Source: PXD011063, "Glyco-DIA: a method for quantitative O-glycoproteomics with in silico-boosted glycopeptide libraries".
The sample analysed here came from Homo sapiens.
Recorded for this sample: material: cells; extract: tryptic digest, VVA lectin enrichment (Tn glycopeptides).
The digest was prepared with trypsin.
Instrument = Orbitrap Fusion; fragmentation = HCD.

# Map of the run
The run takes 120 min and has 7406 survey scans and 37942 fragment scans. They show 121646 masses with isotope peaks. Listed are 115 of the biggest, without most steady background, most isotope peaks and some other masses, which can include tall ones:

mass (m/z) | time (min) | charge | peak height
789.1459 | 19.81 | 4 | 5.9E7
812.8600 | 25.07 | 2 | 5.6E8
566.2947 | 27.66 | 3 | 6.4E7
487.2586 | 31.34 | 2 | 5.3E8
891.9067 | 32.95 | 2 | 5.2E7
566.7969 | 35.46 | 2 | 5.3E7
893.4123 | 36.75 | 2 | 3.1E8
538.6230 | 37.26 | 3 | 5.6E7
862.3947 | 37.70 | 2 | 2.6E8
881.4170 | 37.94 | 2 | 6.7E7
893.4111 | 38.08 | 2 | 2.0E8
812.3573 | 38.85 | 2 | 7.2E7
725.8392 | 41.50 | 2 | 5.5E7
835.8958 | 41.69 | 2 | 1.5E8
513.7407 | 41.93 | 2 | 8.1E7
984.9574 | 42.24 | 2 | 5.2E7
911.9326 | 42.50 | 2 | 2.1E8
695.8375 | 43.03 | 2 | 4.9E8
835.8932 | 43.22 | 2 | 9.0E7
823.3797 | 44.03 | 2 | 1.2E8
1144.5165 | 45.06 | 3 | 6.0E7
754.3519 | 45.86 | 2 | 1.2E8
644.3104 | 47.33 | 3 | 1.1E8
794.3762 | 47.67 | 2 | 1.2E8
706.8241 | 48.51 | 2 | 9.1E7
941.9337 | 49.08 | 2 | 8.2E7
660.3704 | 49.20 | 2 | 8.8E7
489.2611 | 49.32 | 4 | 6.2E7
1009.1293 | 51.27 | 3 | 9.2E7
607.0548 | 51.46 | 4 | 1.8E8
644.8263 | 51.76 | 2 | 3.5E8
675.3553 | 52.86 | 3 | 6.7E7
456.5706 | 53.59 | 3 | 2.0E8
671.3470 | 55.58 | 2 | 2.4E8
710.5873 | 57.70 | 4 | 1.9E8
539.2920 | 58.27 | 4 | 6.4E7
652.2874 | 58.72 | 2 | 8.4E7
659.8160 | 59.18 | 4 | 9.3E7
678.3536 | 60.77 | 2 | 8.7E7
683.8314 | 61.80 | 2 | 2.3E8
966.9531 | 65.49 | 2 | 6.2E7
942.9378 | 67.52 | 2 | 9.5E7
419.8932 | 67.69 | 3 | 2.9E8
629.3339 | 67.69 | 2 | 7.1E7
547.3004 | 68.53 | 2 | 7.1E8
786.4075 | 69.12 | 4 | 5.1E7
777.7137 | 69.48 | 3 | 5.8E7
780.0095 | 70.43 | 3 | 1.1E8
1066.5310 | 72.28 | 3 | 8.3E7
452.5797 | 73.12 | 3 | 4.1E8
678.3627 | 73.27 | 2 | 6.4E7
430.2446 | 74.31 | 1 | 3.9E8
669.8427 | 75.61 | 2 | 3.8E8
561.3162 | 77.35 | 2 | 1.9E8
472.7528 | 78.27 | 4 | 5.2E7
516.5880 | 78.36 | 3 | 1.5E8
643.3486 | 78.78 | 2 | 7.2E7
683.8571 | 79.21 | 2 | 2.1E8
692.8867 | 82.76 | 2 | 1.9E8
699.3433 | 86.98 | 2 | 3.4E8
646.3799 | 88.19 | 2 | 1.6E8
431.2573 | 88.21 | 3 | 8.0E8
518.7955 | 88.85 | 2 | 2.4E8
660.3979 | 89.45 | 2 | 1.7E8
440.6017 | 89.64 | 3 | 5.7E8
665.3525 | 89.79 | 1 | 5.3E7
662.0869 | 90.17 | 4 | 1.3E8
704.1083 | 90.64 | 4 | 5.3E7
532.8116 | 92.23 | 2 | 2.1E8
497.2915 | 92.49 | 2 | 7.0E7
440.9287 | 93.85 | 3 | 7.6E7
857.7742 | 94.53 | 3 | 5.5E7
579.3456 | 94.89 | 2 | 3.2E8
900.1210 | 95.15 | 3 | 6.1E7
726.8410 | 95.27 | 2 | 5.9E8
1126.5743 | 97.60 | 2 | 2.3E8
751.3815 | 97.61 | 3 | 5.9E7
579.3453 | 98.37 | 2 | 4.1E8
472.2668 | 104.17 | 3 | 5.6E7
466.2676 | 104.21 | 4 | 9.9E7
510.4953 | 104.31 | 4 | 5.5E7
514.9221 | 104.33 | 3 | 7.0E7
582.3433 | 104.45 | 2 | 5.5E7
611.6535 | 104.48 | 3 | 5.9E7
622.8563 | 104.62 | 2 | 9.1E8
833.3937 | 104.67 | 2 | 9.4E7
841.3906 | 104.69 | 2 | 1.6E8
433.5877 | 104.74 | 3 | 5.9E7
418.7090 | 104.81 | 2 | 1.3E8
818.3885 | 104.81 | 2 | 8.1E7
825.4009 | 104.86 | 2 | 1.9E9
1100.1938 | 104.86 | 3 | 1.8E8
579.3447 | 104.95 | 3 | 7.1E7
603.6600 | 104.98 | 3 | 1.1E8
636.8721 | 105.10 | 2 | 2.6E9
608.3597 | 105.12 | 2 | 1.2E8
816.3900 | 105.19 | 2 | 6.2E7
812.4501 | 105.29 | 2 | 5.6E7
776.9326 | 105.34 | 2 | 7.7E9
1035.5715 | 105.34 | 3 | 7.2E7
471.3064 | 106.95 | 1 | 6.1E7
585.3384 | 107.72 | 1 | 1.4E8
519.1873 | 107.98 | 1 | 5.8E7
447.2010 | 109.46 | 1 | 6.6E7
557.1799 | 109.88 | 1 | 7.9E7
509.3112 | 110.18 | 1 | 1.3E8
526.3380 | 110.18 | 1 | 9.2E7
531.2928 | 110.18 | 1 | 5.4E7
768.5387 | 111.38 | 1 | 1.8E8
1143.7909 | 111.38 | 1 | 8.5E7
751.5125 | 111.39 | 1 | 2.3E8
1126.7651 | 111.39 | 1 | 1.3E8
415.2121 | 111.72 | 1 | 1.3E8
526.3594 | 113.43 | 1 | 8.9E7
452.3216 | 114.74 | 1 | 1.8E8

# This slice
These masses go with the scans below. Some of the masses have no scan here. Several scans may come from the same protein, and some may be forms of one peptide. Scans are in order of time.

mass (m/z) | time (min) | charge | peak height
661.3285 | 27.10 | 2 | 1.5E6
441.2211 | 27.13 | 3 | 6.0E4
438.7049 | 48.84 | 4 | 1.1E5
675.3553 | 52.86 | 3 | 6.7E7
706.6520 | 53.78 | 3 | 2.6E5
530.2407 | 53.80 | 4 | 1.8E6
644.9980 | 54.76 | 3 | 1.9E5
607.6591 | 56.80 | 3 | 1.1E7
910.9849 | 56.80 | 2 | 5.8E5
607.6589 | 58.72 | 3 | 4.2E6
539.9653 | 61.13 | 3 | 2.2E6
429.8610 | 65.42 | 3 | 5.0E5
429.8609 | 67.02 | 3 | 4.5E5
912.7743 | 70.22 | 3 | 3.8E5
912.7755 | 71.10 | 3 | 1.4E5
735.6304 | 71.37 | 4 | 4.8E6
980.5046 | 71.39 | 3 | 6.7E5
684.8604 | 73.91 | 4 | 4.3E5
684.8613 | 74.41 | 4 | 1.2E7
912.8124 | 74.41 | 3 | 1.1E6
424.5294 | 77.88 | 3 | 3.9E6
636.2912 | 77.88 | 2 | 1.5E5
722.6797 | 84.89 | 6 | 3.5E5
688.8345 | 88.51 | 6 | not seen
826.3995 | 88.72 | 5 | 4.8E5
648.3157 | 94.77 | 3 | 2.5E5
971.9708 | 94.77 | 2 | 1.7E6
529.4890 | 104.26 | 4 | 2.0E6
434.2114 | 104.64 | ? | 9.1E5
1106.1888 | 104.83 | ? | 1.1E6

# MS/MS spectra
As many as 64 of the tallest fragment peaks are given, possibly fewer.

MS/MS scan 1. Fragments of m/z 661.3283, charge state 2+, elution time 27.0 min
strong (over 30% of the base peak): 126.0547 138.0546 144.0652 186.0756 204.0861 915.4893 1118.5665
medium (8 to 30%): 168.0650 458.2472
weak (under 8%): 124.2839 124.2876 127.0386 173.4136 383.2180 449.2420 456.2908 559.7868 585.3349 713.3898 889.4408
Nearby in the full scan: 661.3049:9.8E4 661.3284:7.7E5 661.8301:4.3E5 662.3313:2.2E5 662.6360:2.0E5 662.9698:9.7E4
Assignment: TTQEPLAR with O-linked sugar of composition HexNAc2 (+406.159 Da) (unlocalised) (probable)
What each peak is:
456.2908,y4
585.3349,y5
713.3898,y6
138.0546,HexNAc fragment
144.0652,HexNAc fragment
168.0650,HexNAc-2H2O
186.0756,HexNAc-H2O
204.0861,HexNAc
458.2472,Y0(2+)
559.7868,Y1(2+)
915.4893,Y0
1118.5665,Y1

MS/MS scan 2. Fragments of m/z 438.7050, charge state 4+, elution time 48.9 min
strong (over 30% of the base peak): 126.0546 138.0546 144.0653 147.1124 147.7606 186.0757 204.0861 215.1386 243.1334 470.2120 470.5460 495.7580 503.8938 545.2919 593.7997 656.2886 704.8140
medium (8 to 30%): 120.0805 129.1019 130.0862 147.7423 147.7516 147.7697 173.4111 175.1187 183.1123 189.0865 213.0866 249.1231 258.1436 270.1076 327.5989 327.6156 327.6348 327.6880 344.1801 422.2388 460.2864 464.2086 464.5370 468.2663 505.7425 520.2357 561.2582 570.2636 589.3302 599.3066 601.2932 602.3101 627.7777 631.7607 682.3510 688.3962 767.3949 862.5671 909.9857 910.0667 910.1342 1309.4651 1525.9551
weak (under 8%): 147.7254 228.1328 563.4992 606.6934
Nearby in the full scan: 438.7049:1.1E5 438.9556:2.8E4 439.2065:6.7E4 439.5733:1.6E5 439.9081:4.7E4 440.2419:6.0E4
Assignment: LETPGDENEHAHFQK (confident)
What each peak is:
147.1124,y1
422.2388,y3
767.3949,y6
505.7425,y8(2+)
570.2636,y9(2+)
627.7777,y10(2+)
656.2886,y11(2+)
704.8140,y12(2+)
470.2120,y12(3+)
503.8938,y13(3+)
243.1334,b2
344.1801,b3
129.1019,y1-18
130.0862,y1-17
258.1436,y2-17
561.2582,y9-18(2+)
215.1386,a2
270.1076,internal PGD
120.0805,immonium F
470.5460,y12(3+) isotope

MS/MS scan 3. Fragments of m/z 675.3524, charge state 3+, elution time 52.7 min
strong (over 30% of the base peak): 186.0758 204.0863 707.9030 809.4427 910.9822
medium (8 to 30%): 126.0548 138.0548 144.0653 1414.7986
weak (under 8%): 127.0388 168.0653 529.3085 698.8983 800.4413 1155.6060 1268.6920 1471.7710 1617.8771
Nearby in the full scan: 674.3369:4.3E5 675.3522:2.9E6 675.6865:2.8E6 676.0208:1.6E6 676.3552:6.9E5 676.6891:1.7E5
Assignment: none found

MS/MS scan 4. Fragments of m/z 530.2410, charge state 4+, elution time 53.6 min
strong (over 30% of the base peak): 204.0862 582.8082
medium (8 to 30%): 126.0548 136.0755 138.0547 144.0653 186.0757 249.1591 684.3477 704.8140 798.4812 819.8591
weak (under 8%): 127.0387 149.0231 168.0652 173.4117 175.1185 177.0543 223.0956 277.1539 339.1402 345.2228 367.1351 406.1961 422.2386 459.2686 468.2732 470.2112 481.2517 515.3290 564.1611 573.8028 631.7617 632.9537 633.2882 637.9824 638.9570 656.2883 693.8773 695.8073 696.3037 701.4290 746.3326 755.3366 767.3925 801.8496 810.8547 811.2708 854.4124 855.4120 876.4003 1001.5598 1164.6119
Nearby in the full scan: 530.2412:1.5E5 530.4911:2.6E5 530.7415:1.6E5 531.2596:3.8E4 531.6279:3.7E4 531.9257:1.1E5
Assignment: YLET[Glycan:O-HexNAc1]PGDENEHAHFQK (probable)
What each peak is:
422.2386,y3
767.3925,y6
656.2883,y11(2+)
704.8140,y12(2+)
470.2112,y12(3+)
755.3366,y13(2+)
819.8591,y14(2+)
876.4003,y15(2+)
277.1539,b2
406.1961,b3
695.8073,y12-18(2+)
696.3037,y12-17(2+)
746.3326,y13-18(2+)
810.8547,y14-18(2+)
249.1591,a2
138.0547,HexNAc fragment
144.0653,HexNAc fragment
168.0652,HexNAc-2H2O
186.0757,HexNAc-H2O
204.0862,HexNAc
638.9570,Y0(3+)
136.0755,immonium Y

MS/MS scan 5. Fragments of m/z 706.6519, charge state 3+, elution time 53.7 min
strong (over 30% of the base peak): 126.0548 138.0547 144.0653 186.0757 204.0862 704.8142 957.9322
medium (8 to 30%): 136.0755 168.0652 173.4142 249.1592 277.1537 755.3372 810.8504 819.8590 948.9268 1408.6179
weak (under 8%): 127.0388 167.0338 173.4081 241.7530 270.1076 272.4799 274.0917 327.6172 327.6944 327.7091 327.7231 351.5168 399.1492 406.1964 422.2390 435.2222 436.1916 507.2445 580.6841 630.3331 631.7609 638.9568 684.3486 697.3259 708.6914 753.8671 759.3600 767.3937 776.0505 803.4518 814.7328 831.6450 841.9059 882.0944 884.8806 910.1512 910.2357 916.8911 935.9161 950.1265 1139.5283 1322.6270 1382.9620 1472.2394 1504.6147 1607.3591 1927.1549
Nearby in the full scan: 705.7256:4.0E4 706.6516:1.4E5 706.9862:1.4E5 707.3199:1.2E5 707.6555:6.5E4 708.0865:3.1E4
Assignment: YLET[Glycan:O-HexNAc1]PGDENEHAHFQK (probable)
What each peak is:
422.2390,y3
630.3331,y5
767.3937,y6
1139.5283,y9
1408.6179,y12
704.8142,y12(2+)
755.3372,y13(2+)
819.8590,y14(2+)
277.1537,b2
406.1964,b3
507.2445,b4
884.8806,b15(2+)
810.8504,y14-18(2+)
249.1592,a2
138.0547,HexNAc fragment
144.0653,HexNAc fragment
168.0652,HexNAc-2H2O
186.0757,HexNAc-H2O
204.0862,HexNAc
638.9568,Y0(3+)
957.9322,Y0(2+)
270.1076,internal PGD
399.1492,internal PGDE
136.0755,immonium Y

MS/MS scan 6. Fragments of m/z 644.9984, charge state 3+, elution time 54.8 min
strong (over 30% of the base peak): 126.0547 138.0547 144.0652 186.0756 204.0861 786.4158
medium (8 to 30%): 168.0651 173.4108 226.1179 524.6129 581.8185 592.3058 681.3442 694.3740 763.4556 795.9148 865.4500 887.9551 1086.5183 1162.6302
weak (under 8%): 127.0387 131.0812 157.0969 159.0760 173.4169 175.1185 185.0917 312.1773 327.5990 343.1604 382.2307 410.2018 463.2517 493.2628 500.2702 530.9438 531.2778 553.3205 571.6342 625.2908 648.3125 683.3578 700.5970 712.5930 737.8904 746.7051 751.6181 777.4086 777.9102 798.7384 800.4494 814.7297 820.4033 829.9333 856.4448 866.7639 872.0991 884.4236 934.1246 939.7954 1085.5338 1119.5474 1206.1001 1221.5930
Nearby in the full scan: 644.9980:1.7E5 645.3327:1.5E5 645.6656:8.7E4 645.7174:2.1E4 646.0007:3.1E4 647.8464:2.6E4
Assignment: ASPSPQPSSQPLQIHR, carrying O-linked sugar of composition HexNAc1 (+203.079 Da) at an undetermined site (probable)
What each peak is:
175.1185,y1
312.1773,y2
553.3205,y4
763.4556,y6
382.2307,y6(2+)
1162.6302,y10
581.8185,y10(2+)
694.3740,y12(2+)
737.8904,y13(2+)
786.4158,y14(2+)
524.6129,y14(3+)
829.9333,y15(2+)
159.0760,b2
343.1604,b4
777.4086,y14-18(2+)
777.9102,y14-17(2+)
131.0812,a2
138.0547,HexNAc fragment
144.0652,HexNAc fragment
168.0651,HexNAc-2H2O
186.0756,HexNAc-H2O
204.0861,HexNAc
865.4500,Y0(2+)
157.0969,internal SP-28
185.0917,internal SP
226.1179,internal PQ
410.2018,internal PSPQ
625.2908,internal PQPSSQ

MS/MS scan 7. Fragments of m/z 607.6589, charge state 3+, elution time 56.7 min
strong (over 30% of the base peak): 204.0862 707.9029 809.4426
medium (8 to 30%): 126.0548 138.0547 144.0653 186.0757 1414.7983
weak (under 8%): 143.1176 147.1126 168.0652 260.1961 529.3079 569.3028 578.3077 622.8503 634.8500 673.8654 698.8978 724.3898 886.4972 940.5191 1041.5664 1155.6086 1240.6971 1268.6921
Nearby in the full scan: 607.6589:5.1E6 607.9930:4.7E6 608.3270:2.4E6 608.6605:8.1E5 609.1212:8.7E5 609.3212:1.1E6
Assignment: GLTTRPGSGLTNIK + O-linked sugar of composition HexNAc2 (+406.159 Da) (site open) (probable)
What each peak is:
147.1126,y1
260.1961,y2
886.4972,y9
622.8503,y12(2+)
529.3079,b5
940.5191,b10
1041.5664,b11
1155.6086,b12
578.3077,b12(2+)
1268.6921,b13
634.8500,b13(2+)
569.3028,b12-18(2+)
143.1176,a2
1240.6971,a13
138.0547,HexNAc fragment
144.0653,HexNAc fragment
168.0652,HexNAc-2H2O
186.0757,HexNAc-H2O
204.0862,HexNAc
707.9029,Y0(2+)
809.4426,Y1(2+)
1414.7983,Y0

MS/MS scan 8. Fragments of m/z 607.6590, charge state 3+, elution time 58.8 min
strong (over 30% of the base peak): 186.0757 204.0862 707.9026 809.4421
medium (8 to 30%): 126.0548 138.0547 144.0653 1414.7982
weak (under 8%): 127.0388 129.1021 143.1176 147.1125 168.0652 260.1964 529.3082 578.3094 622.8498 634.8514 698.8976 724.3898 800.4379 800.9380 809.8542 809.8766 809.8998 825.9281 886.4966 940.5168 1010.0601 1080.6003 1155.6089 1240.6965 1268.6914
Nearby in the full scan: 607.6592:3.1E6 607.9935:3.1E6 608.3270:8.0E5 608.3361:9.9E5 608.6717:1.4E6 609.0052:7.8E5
Assignment: none found

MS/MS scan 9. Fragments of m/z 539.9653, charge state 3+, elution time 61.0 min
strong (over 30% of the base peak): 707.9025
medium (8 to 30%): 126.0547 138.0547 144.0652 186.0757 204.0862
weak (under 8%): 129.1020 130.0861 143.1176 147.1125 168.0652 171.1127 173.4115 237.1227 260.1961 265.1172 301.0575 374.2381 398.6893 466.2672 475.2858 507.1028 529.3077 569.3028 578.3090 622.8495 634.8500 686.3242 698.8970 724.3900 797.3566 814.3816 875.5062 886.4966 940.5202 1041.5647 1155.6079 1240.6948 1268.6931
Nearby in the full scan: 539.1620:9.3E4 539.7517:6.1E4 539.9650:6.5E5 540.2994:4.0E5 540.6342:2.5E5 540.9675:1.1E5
Assignment: GLTTRPGSGLTNIK and O-linked sugar of composition HexNAc1 (+203.079 Da), position not fixed by the fragments (probable)
What each peak is:
147.1125,y1
260.1961,y2
374.2381,y3
475.2858,y4
886.4966,y9
622.8495,y12(2+)
171.1127,b2
529.3077,b5
940.5202,b10
1041.5647,b11
1155.6079,b12
578.3090,b12(2+)
1268.6931,b13
634.8500,b13(2+)
129.1020,y1-18
130.0861,y1-17
569.3028,b12-18(2+)
143.1176,a2
1240.6948,a13
138.0547,HexNAc fragment
144.0652,HexNAc fragment
168.0652,HexNAc-2H2O
186.0757,HexNAc-H2O
204.0862,HexNAc
707.9025,Y0(2+)

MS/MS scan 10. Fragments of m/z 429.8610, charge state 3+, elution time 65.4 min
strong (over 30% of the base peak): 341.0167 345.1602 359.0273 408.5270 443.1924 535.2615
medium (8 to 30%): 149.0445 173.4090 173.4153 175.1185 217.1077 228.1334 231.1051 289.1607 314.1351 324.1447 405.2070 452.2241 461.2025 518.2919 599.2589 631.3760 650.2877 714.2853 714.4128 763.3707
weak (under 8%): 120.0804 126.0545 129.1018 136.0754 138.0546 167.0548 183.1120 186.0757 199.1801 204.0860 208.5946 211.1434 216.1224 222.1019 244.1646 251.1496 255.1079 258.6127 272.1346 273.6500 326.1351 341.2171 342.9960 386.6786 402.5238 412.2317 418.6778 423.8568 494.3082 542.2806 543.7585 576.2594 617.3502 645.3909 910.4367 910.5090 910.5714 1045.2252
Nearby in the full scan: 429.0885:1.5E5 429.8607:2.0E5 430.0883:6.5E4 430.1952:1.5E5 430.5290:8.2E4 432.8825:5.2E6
Assignment: HWHLDM[Oxidation]YNR (confident)
What each peak is:
175.1185,y1
289.1607,y2
452.2241,y3
599.2589,y4
714.2853,y5
324.1447,b2
461.2025,b3
231.1051,b3(2+)
345.1602,b5(2+)
418.6778,b6(2+)
272.1346,y2-17
535.2615,y4-64
650.2877,y5-64
763.3707,y6-64
443.1924,b3-18
222.1019,b3-18(2+)
408.5270,parent-64(3+)
423.8568,parent-18(3+)
136.0754,immonium Y

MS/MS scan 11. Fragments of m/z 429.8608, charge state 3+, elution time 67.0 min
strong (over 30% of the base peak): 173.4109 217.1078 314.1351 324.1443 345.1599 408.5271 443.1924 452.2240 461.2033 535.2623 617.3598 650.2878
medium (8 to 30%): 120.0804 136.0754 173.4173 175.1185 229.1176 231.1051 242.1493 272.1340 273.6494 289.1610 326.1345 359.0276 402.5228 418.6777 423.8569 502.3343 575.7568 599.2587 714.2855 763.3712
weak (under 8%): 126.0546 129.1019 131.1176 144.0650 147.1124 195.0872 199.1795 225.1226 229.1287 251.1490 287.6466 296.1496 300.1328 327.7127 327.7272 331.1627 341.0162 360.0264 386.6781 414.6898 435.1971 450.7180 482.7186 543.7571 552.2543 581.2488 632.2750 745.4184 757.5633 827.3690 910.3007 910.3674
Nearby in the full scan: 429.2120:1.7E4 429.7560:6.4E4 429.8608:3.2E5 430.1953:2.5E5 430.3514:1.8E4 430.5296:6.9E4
Same precursor as scan 10, but 2 min later. Recurring here: that scan's b3(2+), b5(2+), b6(2+), y1, y2, y3, y4 and y5.
Assignment: HWHLDM[Oxidation]YNR (confident)
What each peak is:
175.1185,y1
289.1610,y2
452.2240,y3
599.2587,y4
300.1328,y4(2+)
714.2855,y5
827.3690,y6
482.7186,y7(2+)
575.7568,y8(2+)
324.1443,b2
461.2033,b3
231.1051,b3(2+)
287.6466,b4(2+)
345.1599,b5(2+)
418.6777,b6(2+)
272.1340,y2-17
435.1971,y3-17
535.2623,y4-64
581.2488,y4-18
650.2878,y5-64
763.3712,y6-64
450.7180,y7-64(2+)
543.7571,y8-64(2+)
443.1924,b3-18
296.1496,a2
408.5271,parent-64(3+)
423.8569,parent-18(3+)
229.1176,internal LD
251.1490,internal HL
552.2543,internal WHLD
136.0754,immonium Y

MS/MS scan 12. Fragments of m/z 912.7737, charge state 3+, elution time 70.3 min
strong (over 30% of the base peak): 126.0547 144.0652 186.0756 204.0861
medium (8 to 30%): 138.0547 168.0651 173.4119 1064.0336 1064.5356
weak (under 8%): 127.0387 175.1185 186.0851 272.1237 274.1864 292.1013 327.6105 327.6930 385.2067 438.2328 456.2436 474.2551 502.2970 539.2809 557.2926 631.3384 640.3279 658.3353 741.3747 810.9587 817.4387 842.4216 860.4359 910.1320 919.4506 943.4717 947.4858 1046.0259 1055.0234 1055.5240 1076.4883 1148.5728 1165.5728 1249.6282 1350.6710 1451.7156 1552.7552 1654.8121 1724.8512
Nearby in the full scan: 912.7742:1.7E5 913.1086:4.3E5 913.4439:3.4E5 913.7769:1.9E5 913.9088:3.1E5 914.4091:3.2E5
Assignment: TTSIATTTTTTTESVEEVVR with O-linked sugar of composition HexNAc3 (+609.238 Da); the site is not settled (probable)
What each peak is:
175.1185,y1
274.1864,y2
502.2970,y4
631.3384,y5
817.4387,y7
1148.5728,y10
1249.6282,y11
1350.6710,y12
1451.7156,y13
1552.7552,y14
1724.8512,y16
474.2551,b5
272.1237,b3-18
385.2067,b4-18
456.2436,b5-18
557.2926,b6-18
658.3353,b7-18
860.4359,b9-18
138.0547,HexNAc fragment
144.0652,HexNAc fragment
168.0651,HexNAc-2H2O
186.0756,HexNAc-H2O
204.0861,HexNAc
1064.0336,Y0(2+)
1165.5728,Y1(2+)
1064.5356,Y0(2+) isotope

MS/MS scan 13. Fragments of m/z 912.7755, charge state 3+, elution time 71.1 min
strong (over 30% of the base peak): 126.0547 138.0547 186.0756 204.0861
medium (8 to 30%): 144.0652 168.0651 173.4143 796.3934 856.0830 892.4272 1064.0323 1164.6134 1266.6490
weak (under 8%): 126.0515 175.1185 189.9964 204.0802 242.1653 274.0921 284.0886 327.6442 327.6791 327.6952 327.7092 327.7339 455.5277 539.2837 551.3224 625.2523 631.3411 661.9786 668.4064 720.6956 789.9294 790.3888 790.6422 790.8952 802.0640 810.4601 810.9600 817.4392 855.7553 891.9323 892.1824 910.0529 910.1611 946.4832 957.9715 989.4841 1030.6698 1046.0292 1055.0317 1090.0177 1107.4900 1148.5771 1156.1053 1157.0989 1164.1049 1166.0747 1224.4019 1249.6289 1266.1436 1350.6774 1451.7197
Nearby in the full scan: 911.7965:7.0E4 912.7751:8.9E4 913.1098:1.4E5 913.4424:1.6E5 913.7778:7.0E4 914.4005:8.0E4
Assignment: TTSIATTTTTTTESVEEVVR with O-linked sugar of composition HexNAc3 (+609.238 Da) (unlocalised) (probable)
What each peak is:
175.1185,y1
631.3411,y5
817.4392,y7
946.4832,y8
1148.5771,y10
1249.6289,y11
1350.6774,y12
1451.7197,y13
138.0547,HexNAc fragment
144.0652,HexNAc fragment
168.0651,HexNAc-2H2O
186.0756,HexNAc-H2O
204.0861,HexNAc
1064.0323,Y0(2+)

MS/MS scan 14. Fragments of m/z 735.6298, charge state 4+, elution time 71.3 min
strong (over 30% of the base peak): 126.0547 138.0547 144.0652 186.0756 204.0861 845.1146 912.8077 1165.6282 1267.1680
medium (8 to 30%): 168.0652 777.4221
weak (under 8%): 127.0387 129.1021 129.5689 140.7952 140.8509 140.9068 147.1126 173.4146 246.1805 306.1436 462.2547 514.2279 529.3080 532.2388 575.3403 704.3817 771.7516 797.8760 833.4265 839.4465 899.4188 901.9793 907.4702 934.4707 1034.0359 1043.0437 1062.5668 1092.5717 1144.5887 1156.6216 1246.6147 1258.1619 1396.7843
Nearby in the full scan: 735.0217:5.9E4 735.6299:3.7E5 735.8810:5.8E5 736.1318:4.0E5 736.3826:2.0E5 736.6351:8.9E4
Assignment: GLTTRPGSGLTNIKTEEISEVK + O-linked sugar of composition HexNAc3 (+609.238 Da) (site open) (probable)
What each peak is:
147.1126,y1
246.1805,y2
462.2547,y4
575.3403,y5
704.3817,y6
833.4265,y7
934.4707,y8
1062.5668,y9
529.3080,b5
1396.7843,b14
1043.0437,b20(2+)
1092.5717,b21(2+)
129.1021,y1-18
1034.0359,b20-18(2+)
138.0547,HexNAc fragment
144.0652,HexNAc fragment
168.0652,HexNAc-2H2O
186.0756,HexNAc-H2O
204.0861,HexNAc
777.4221,Y0(3+)
845.1146,Y1(3+)
1165.6282,Y0(2+)
1267.1680,Y1(2+)

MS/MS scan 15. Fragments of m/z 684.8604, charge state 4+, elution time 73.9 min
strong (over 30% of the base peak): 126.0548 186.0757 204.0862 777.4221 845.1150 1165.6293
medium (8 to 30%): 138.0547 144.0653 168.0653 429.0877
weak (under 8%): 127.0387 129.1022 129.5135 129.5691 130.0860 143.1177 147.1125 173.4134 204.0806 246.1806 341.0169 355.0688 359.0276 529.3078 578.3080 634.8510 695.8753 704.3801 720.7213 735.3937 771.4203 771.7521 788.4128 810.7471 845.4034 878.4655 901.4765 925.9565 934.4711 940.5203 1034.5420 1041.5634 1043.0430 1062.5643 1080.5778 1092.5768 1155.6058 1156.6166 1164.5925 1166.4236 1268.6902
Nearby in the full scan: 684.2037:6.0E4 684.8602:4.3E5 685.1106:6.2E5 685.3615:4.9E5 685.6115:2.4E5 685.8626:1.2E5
Assignment: GLTTRPGSGLTNIKTEEISEVK + O-linked sugar of composition HexNAc2 (+406.159 Da) (site open) (probable)
What each peak is:
147.1125,y1
246.1806,y2
704.3801,y6
934.4711,y8
1062.5643,y9
695.8753,y12(2+)
901.4765,y17(2+)
1080.5778,y20(2+)
720.7213,y20(3+)
529.3078,b5
940.5203,b10
1041.5634,b11
1155.6058,b12
578.3080,b12(2+)
1268.6902,b13
634.8510,b13(2+)
878.4655,b17(2+)
1043.0430,b20(2+)
1092.5768,b21(2+)
129.1022,y1-18
130.0860,y1-17
143.1177,a2
138.0547,HexNAc fragment
144.0653,HexNAc fragment
168.0653,HexNAc-2H2O
186.0757,HexNAc-H2O
204.0862,HexNAc
777.4221,Y0(3+)
845.1150,Y1(3+)
1165.6293,Y0(2+)
1156.6166,b12 isotope

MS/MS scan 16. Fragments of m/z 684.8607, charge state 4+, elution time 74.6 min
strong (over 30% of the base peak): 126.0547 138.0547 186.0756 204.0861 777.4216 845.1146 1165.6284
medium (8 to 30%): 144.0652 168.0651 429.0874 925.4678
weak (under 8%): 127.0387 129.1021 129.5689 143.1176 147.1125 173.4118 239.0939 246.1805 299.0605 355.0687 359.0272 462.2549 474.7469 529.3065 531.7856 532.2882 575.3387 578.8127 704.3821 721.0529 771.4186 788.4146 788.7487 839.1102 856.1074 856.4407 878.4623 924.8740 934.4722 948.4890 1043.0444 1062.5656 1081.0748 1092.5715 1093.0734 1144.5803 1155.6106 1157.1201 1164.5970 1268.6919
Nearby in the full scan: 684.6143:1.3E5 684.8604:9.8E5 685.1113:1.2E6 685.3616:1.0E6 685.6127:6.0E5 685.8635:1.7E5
Assignment: GLTTRPGSGLTNIKTEEISEVK with O-linked sugar of composition HexNAc2 (+406.159 Da) (unlocalised) (probable)
What each peak is:
147.1125,y1
246.1805,y2
462.2549,y4
575.3387,y5
704.3821,y6
934.4722,y8
1062.5656,y9
531.7856,y9(2+)
529.3065,b5
1155.6106,b12
1268.6919,b13
878.4623,b17(2+)
1043.0444,b20(2+)
1092.5715,b21(2+)
129.1021,y1-18
143.1176,a2
138.0547,HexNAc fragment
144.0652,HexNAc fragment
168.0651,HexNAc-2H2O
186.0756,HexNAc-H2O
204.0861,HexNAc
777.4216,Y0(3+)
845.1146,Y1(3+)
1165.6284,Y0(2+)
532.2882,y9(2+) isotope
1093.0734,b21(2+) isotope

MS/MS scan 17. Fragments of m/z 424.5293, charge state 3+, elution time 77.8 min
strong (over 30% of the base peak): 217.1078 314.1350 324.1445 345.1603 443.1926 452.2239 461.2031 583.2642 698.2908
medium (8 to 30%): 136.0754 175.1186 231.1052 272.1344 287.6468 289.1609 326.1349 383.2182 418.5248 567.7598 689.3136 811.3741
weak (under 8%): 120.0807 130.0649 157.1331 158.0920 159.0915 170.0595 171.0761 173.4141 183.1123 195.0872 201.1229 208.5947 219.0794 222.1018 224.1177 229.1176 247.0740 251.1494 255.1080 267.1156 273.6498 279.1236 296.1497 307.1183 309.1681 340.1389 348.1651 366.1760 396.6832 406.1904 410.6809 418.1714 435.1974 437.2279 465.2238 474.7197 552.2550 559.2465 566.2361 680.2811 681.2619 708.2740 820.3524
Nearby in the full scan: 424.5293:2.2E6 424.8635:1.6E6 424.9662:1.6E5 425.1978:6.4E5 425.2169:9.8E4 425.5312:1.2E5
Compared with scan 11, the neutral mass is about 15.99 Da lighter. Recurring here: scan 11's b2, b3, b3(2+), b4(2+), b5(2+), y1, y2 and y3. Moved by the same mass, divided by the ion's charge: scan 11's b6(2+) to 410.6809, y4 to 583.2642, y5 to 698.2908, y6 to 811.3741, y7(2+) to 474.7197.
Assignment: HWHLDMYNR (confident)
What each peak is:
175.1186,y1
289.1609,y2
452.2239,y3
583.2642,y4
698.2908,y5
811.3741,y6
406.1904,y6(2+)
474.7197,y7(2+)
567.7598,y8(2+)
324.1445,b2
461.2031,b3
231.1052,b3(2+)
287.6468,b4(2+)
689.3136,b5
345.1603,b5(2+)
820.3524,b6
410.6809,b6(2+)
158.0920,y1-17
272.1344,y2-17
435.1974,y3-17
566.2361,y4-17
680.2811,y5-18
681.2619,y5-17
559.2465,y8-17(2+)
443.1926,b3-18
222.1018,b3-18(2+)
296.1497,a2
418.5248,parent-18(3+)
201.1229,internal LD-28
219.0794,internal DM-28
229.1176,internal LD
247.0740,internal DM
251.1494,internal HL
366.1760,internal HLD
437.2279,internal WHL
552.2550,internal WHLD
136.0754,immonium Y
159.0915,immonium W

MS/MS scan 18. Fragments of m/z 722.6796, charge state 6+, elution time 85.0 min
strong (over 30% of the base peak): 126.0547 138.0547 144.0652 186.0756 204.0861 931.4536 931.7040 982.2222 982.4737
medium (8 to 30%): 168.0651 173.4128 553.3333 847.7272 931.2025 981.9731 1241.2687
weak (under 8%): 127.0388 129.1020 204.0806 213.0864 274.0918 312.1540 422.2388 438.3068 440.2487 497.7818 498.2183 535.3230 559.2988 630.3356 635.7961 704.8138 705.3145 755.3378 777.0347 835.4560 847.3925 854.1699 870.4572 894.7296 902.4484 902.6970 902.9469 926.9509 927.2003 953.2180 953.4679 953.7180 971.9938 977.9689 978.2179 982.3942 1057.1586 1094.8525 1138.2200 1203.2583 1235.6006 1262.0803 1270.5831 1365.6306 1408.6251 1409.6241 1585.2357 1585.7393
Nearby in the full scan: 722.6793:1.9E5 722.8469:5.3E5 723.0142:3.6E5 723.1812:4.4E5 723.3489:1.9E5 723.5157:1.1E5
Assignment: none found

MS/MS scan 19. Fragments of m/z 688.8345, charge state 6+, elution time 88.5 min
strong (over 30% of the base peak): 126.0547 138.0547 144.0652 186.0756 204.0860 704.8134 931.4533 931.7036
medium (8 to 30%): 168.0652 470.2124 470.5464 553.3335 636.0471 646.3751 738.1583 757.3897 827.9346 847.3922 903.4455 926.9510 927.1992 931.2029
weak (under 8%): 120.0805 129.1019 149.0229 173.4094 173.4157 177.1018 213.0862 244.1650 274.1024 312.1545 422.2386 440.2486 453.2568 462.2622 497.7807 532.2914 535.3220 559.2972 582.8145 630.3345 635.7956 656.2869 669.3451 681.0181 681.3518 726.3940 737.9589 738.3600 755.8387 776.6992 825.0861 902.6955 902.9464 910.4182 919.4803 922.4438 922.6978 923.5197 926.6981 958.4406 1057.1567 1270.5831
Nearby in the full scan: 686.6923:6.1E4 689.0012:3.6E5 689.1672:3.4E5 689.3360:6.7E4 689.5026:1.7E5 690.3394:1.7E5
Assignment: no reliable match

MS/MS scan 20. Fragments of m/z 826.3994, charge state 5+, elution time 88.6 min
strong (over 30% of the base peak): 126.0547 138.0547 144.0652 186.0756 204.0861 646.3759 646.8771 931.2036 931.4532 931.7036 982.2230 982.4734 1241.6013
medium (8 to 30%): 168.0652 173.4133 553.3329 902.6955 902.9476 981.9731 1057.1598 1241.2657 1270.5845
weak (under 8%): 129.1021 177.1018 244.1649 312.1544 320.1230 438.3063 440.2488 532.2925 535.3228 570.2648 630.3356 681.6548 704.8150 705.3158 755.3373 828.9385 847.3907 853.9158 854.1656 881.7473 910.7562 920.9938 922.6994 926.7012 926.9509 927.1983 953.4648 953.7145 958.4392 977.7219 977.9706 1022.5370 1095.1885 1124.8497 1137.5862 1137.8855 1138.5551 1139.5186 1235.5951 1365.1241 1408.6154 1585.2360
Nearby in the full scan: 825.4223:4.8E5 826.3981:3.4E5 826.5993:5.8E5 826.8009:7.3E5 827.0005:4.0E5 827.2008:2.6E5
Assignment: no reliable match

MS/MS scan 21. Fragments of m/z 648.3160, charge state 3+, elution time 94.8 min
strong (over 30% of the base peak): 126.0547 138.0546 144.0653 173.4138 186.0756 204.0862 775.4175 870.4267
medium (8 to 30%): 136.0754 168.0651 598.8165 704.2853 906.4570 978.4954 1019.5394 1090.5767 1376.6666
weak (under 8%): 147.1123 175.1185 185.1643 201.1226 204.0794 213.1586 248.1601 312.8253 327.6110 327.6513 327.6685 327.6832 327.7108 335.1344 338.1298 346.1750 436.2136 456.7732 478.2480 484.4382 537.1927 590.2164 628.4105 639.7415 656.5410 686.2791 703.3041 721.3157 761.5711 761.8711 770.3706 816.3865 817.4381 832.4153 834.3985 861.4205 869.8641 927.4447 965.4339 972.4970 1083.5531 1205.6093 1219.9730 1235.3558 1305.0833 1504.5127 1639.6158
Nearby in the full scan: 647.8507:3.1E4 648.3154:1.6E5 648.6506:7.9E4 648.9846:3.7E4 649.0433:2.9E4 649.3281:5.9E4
Assignment: ISYGNDALMPSLTETK and O-linked sugar of composition HexNAc1 (+203.079 Da), position not fixed by the fragments (probable)
What each peak is:
147.1123,y1
248.1601,y2
478.2480,y4
775.4175,y7
906.4570,y8
1019.5394,y9
1090.5767,y10
1205.6093,y11
1376.6666,y13
770.3706,y14(2+)
201.1226,b2
721.3157,b7
834.3985,b8
965.4339,b9
346.1750,b3-18
703.3041,b7-18
704.2853,b7-17
816.3865,b8-18
138.0546,HexNAc fragment
144.0653,HexNAc fragment
168.0651,HexNAc-2H2O
186.0756,HexNAc-H2O
204.0862,HexNAc
870.4267,Y0(2+)
335.1344,internal YGN
136.0754,immonium Y

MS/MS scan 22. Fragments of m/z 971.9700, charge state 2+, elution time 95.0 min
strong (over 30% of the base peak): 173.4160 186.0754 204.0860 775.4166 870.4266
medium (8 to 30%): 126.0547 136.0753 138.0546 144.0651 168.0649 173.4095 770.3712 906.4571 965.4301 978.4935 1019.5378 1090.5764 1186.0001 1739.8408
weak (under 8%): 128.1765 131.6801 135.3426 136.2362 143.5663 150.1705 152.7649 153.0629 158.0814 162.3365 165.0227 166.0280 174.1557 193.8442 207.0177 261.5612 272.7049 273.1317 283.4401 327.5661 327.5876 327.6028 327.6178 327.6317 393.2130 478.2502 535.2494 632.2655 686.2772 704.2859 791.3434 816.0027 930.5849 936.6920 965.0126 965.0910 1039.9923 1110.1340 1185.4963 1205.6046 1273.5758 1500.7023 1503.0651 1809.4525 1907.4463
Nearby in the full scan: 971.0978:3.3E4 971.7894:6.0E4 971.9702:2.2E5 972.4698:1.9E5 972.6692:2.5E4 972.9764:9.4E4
Assignment: ISYGNDALMPSLTETK, carrying O-linked sugar of composition HexNAc1 (+203.079 Da) at an undetermined site (probable)
What each peak is:
478.2502,y4
775.4166,y7
906.4571,y8
1019.5378,y9
1090.5764,y10
1205.6046,y11
770.3712,y14(2+)
535.2494,b5
965.4301,b9
632.2655,b6-18
704.2859,b7-17
138.0546,HexNAc fragment
144.0651,HexNAc fragment
168.0649,HexNAc-2H2O
186.0754,HexNAc-H2O
204.0860,HexNAc
870.4266,Y0(2+)
1739.8408,Y0
136.0753,immonium Y

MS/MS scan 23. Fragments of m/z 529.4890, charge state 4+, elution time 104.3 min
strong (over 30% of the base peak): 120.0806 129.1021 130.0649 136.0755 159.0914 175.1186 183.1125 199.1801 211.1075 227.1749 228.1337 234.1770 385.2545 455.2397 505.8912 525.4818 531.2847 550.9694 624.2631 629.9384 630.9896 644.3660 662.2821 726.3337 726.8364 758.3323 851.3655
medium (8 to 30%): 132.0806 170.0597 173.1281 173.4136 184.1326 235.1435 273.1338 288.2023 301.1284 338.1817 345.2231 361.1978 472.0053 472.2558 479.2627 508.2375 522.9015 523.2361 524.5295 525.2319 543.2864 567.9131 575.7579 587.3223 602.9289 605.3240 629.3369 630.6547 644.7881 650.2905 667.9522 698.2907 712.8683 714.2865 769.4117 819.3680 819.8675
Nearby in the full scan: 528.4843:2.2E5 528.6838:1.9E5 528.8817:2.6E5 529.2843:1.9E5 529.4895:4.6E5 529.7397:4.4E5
Relative to scan 10, this peptide measures about 827.37 Da heavier. Shared peaks include scan 10's y1 and y5. Moved by the same mass, divided by the ion's charge: that scan's b3(2+) to 644.7881 (b10(2+) here).
Assignment: LNWGEPMHWHLDM[Oxidation]YNR (confident)
What each peak is:
175.1186,y1
714.2865,y5
575.7579,y8(2+)
758.3323,y11(2+)
505.8912,y11(3+)
851.3655,y13(2+)
567.9131,y13(3+)
629.9384,y14(3+)
667.9522,y15(3+)
228.1337,b2
644.7881,b10(2+)
650.2905,y5-64
726.3337,y11-64(2+)
819.3680,y13-64(2+)
211.1075,b2-17
525.2319,parent-17(4+)
136.0755,immonium Y
159.0914,immonium W
525.4818,parent-17(4+) isotope
726.8364,y11-64(2+) isotope
819.8675,y13-64(2+) isotope

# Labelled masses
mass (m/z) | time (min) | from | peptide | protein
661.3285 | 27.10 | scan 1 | TTQEPLAR with O-linked sugar of composition HexNAc2 (+406.159 Da); the site is not settled | APP
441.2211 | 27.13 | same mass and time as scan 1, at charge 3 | TTQEPLAR plus O-linked sugar of composition HexNAc2 (+406.159 Da), site not determined | APP
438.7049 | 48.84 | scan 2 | LETPGDENEHAHFQK | APP
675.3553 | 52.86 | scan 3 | no label | -
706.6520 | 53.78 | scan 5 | YLET[Glycan:O-HexNAc1]PGDENEHAHFQK | APP
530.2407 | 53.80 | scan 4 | YLET[Glycan:O-HexNAc1]PGDENEHAHFQK | APP
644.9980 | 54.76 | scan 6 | ASPSPQPSSQPLQIHR, carrying O-linked sugar of composition HexNAc1 (+203.079 Da) at an undetermined site | EML4
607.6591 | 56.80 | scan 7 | GLTTRPGSGLTNIK with O-linked sugar of composition HexNAc2 (+406.159 Da); the site is not settled | APP
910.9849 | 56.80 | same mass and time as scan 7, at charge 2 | GLTTRPGSGLTNIK, carrying O-linked sugar of composition HexNAc2 (+406.159 Da) at an undetermined site | APP
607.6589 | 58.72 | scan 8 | no label | -
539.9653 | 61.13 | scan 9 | GLTTRPGSGLTNIK with O-linked sugar of composition HexNAc1 (+203.079 Da); the site is not settled | APP
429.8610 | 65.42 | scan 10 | HWHLDM[Oxidation]YNR | NDUFB8
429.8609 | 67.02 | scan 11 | HWHLDM[Oxidation]YNR | NDUFB8
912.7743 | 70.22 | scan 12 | TTSIATTTTTTTESVEEVVR plus O-linked sugar of composition HexNAc3 (+609.238 Da), site not determined | APP
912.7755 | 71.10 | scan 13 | TTSIATTTTTTTESVEEVVR with O-linked sugar of composition HexNAc3 (+609.238 Da); the site is not settled | APP
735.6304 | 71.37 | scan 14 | GLTTRPGSGLTNIKTEEISEVK with O-linked sugar of composition HexNAc3 (+609.238 Da) (unlocalised) | APP
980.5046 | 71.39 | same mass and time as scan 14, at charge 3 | GLTTRPGSGLTNIKTEEISEVK plus O-linked sugar of composition HexNAc3 (+609.238 Da), site not determined | APP
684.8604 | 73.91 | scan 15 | GLTTRPGSGLTNIKTEEISEVK with O-linked sugar of composition HexNAc2 (+406.159 Da); the site is not settled | APP
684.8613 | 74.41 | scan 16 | GLTTRPGSGLTNIKTEEISEVK with O-linked sugar of composition HexNAc2 (+406.159 Da) (unlocalised) | APP
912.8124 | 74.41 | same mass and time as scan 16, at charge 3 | GLTTRPGSGLTNIKTEEISEVK, carrying O-linked sugar of composition HexNAc2 (+406.159 Da) at an undetermined site | APP
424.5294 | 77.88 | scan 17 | HWHLDMYNR | NDUFB8
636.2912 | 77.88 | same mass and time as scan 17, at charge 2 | HWHLDMYNR | NDUFB8
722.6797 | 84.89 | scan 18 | no label | -
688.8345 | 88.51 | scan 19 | no label | -
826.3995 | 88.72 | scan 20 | no label | -
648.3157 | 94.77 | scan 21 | ISYGNDALMPSLTETK and O-linked sugar of composition HexNAc1 (+203.079 Da), position not fixed by the fragments | APP
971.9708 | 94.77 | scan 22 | ISYGNDALMPSLTETK with O-linked sugar of composition HexNAc1 (+203.079 Da) (unlocalised) | APP
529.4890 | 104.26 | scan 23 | LNWGEPMHWHLDM[Oxidation]YNR | NDUFB8
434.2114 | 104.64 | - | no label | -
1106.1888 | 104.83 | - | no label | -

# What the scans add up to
- Scans 1, 2, 4, 5, 7, 9, 12, 13, 14, 15, 16, 21 and 22: 7 peptides of Amyloid-beta precursor protein (APP, P05067). These scans cover residues 269-288, 352-359, 378-393, 586-601 and 649-670 of its 770 residues.
- Scans 10, 11, 17 and 23: 2 peptides of NADH dehydrogenase [ubiquinone] 1 beta subcomplex subunit 8, mitochondrial (NDUFB8, O95169). These scans cover residues 99-114 of its 186 residues.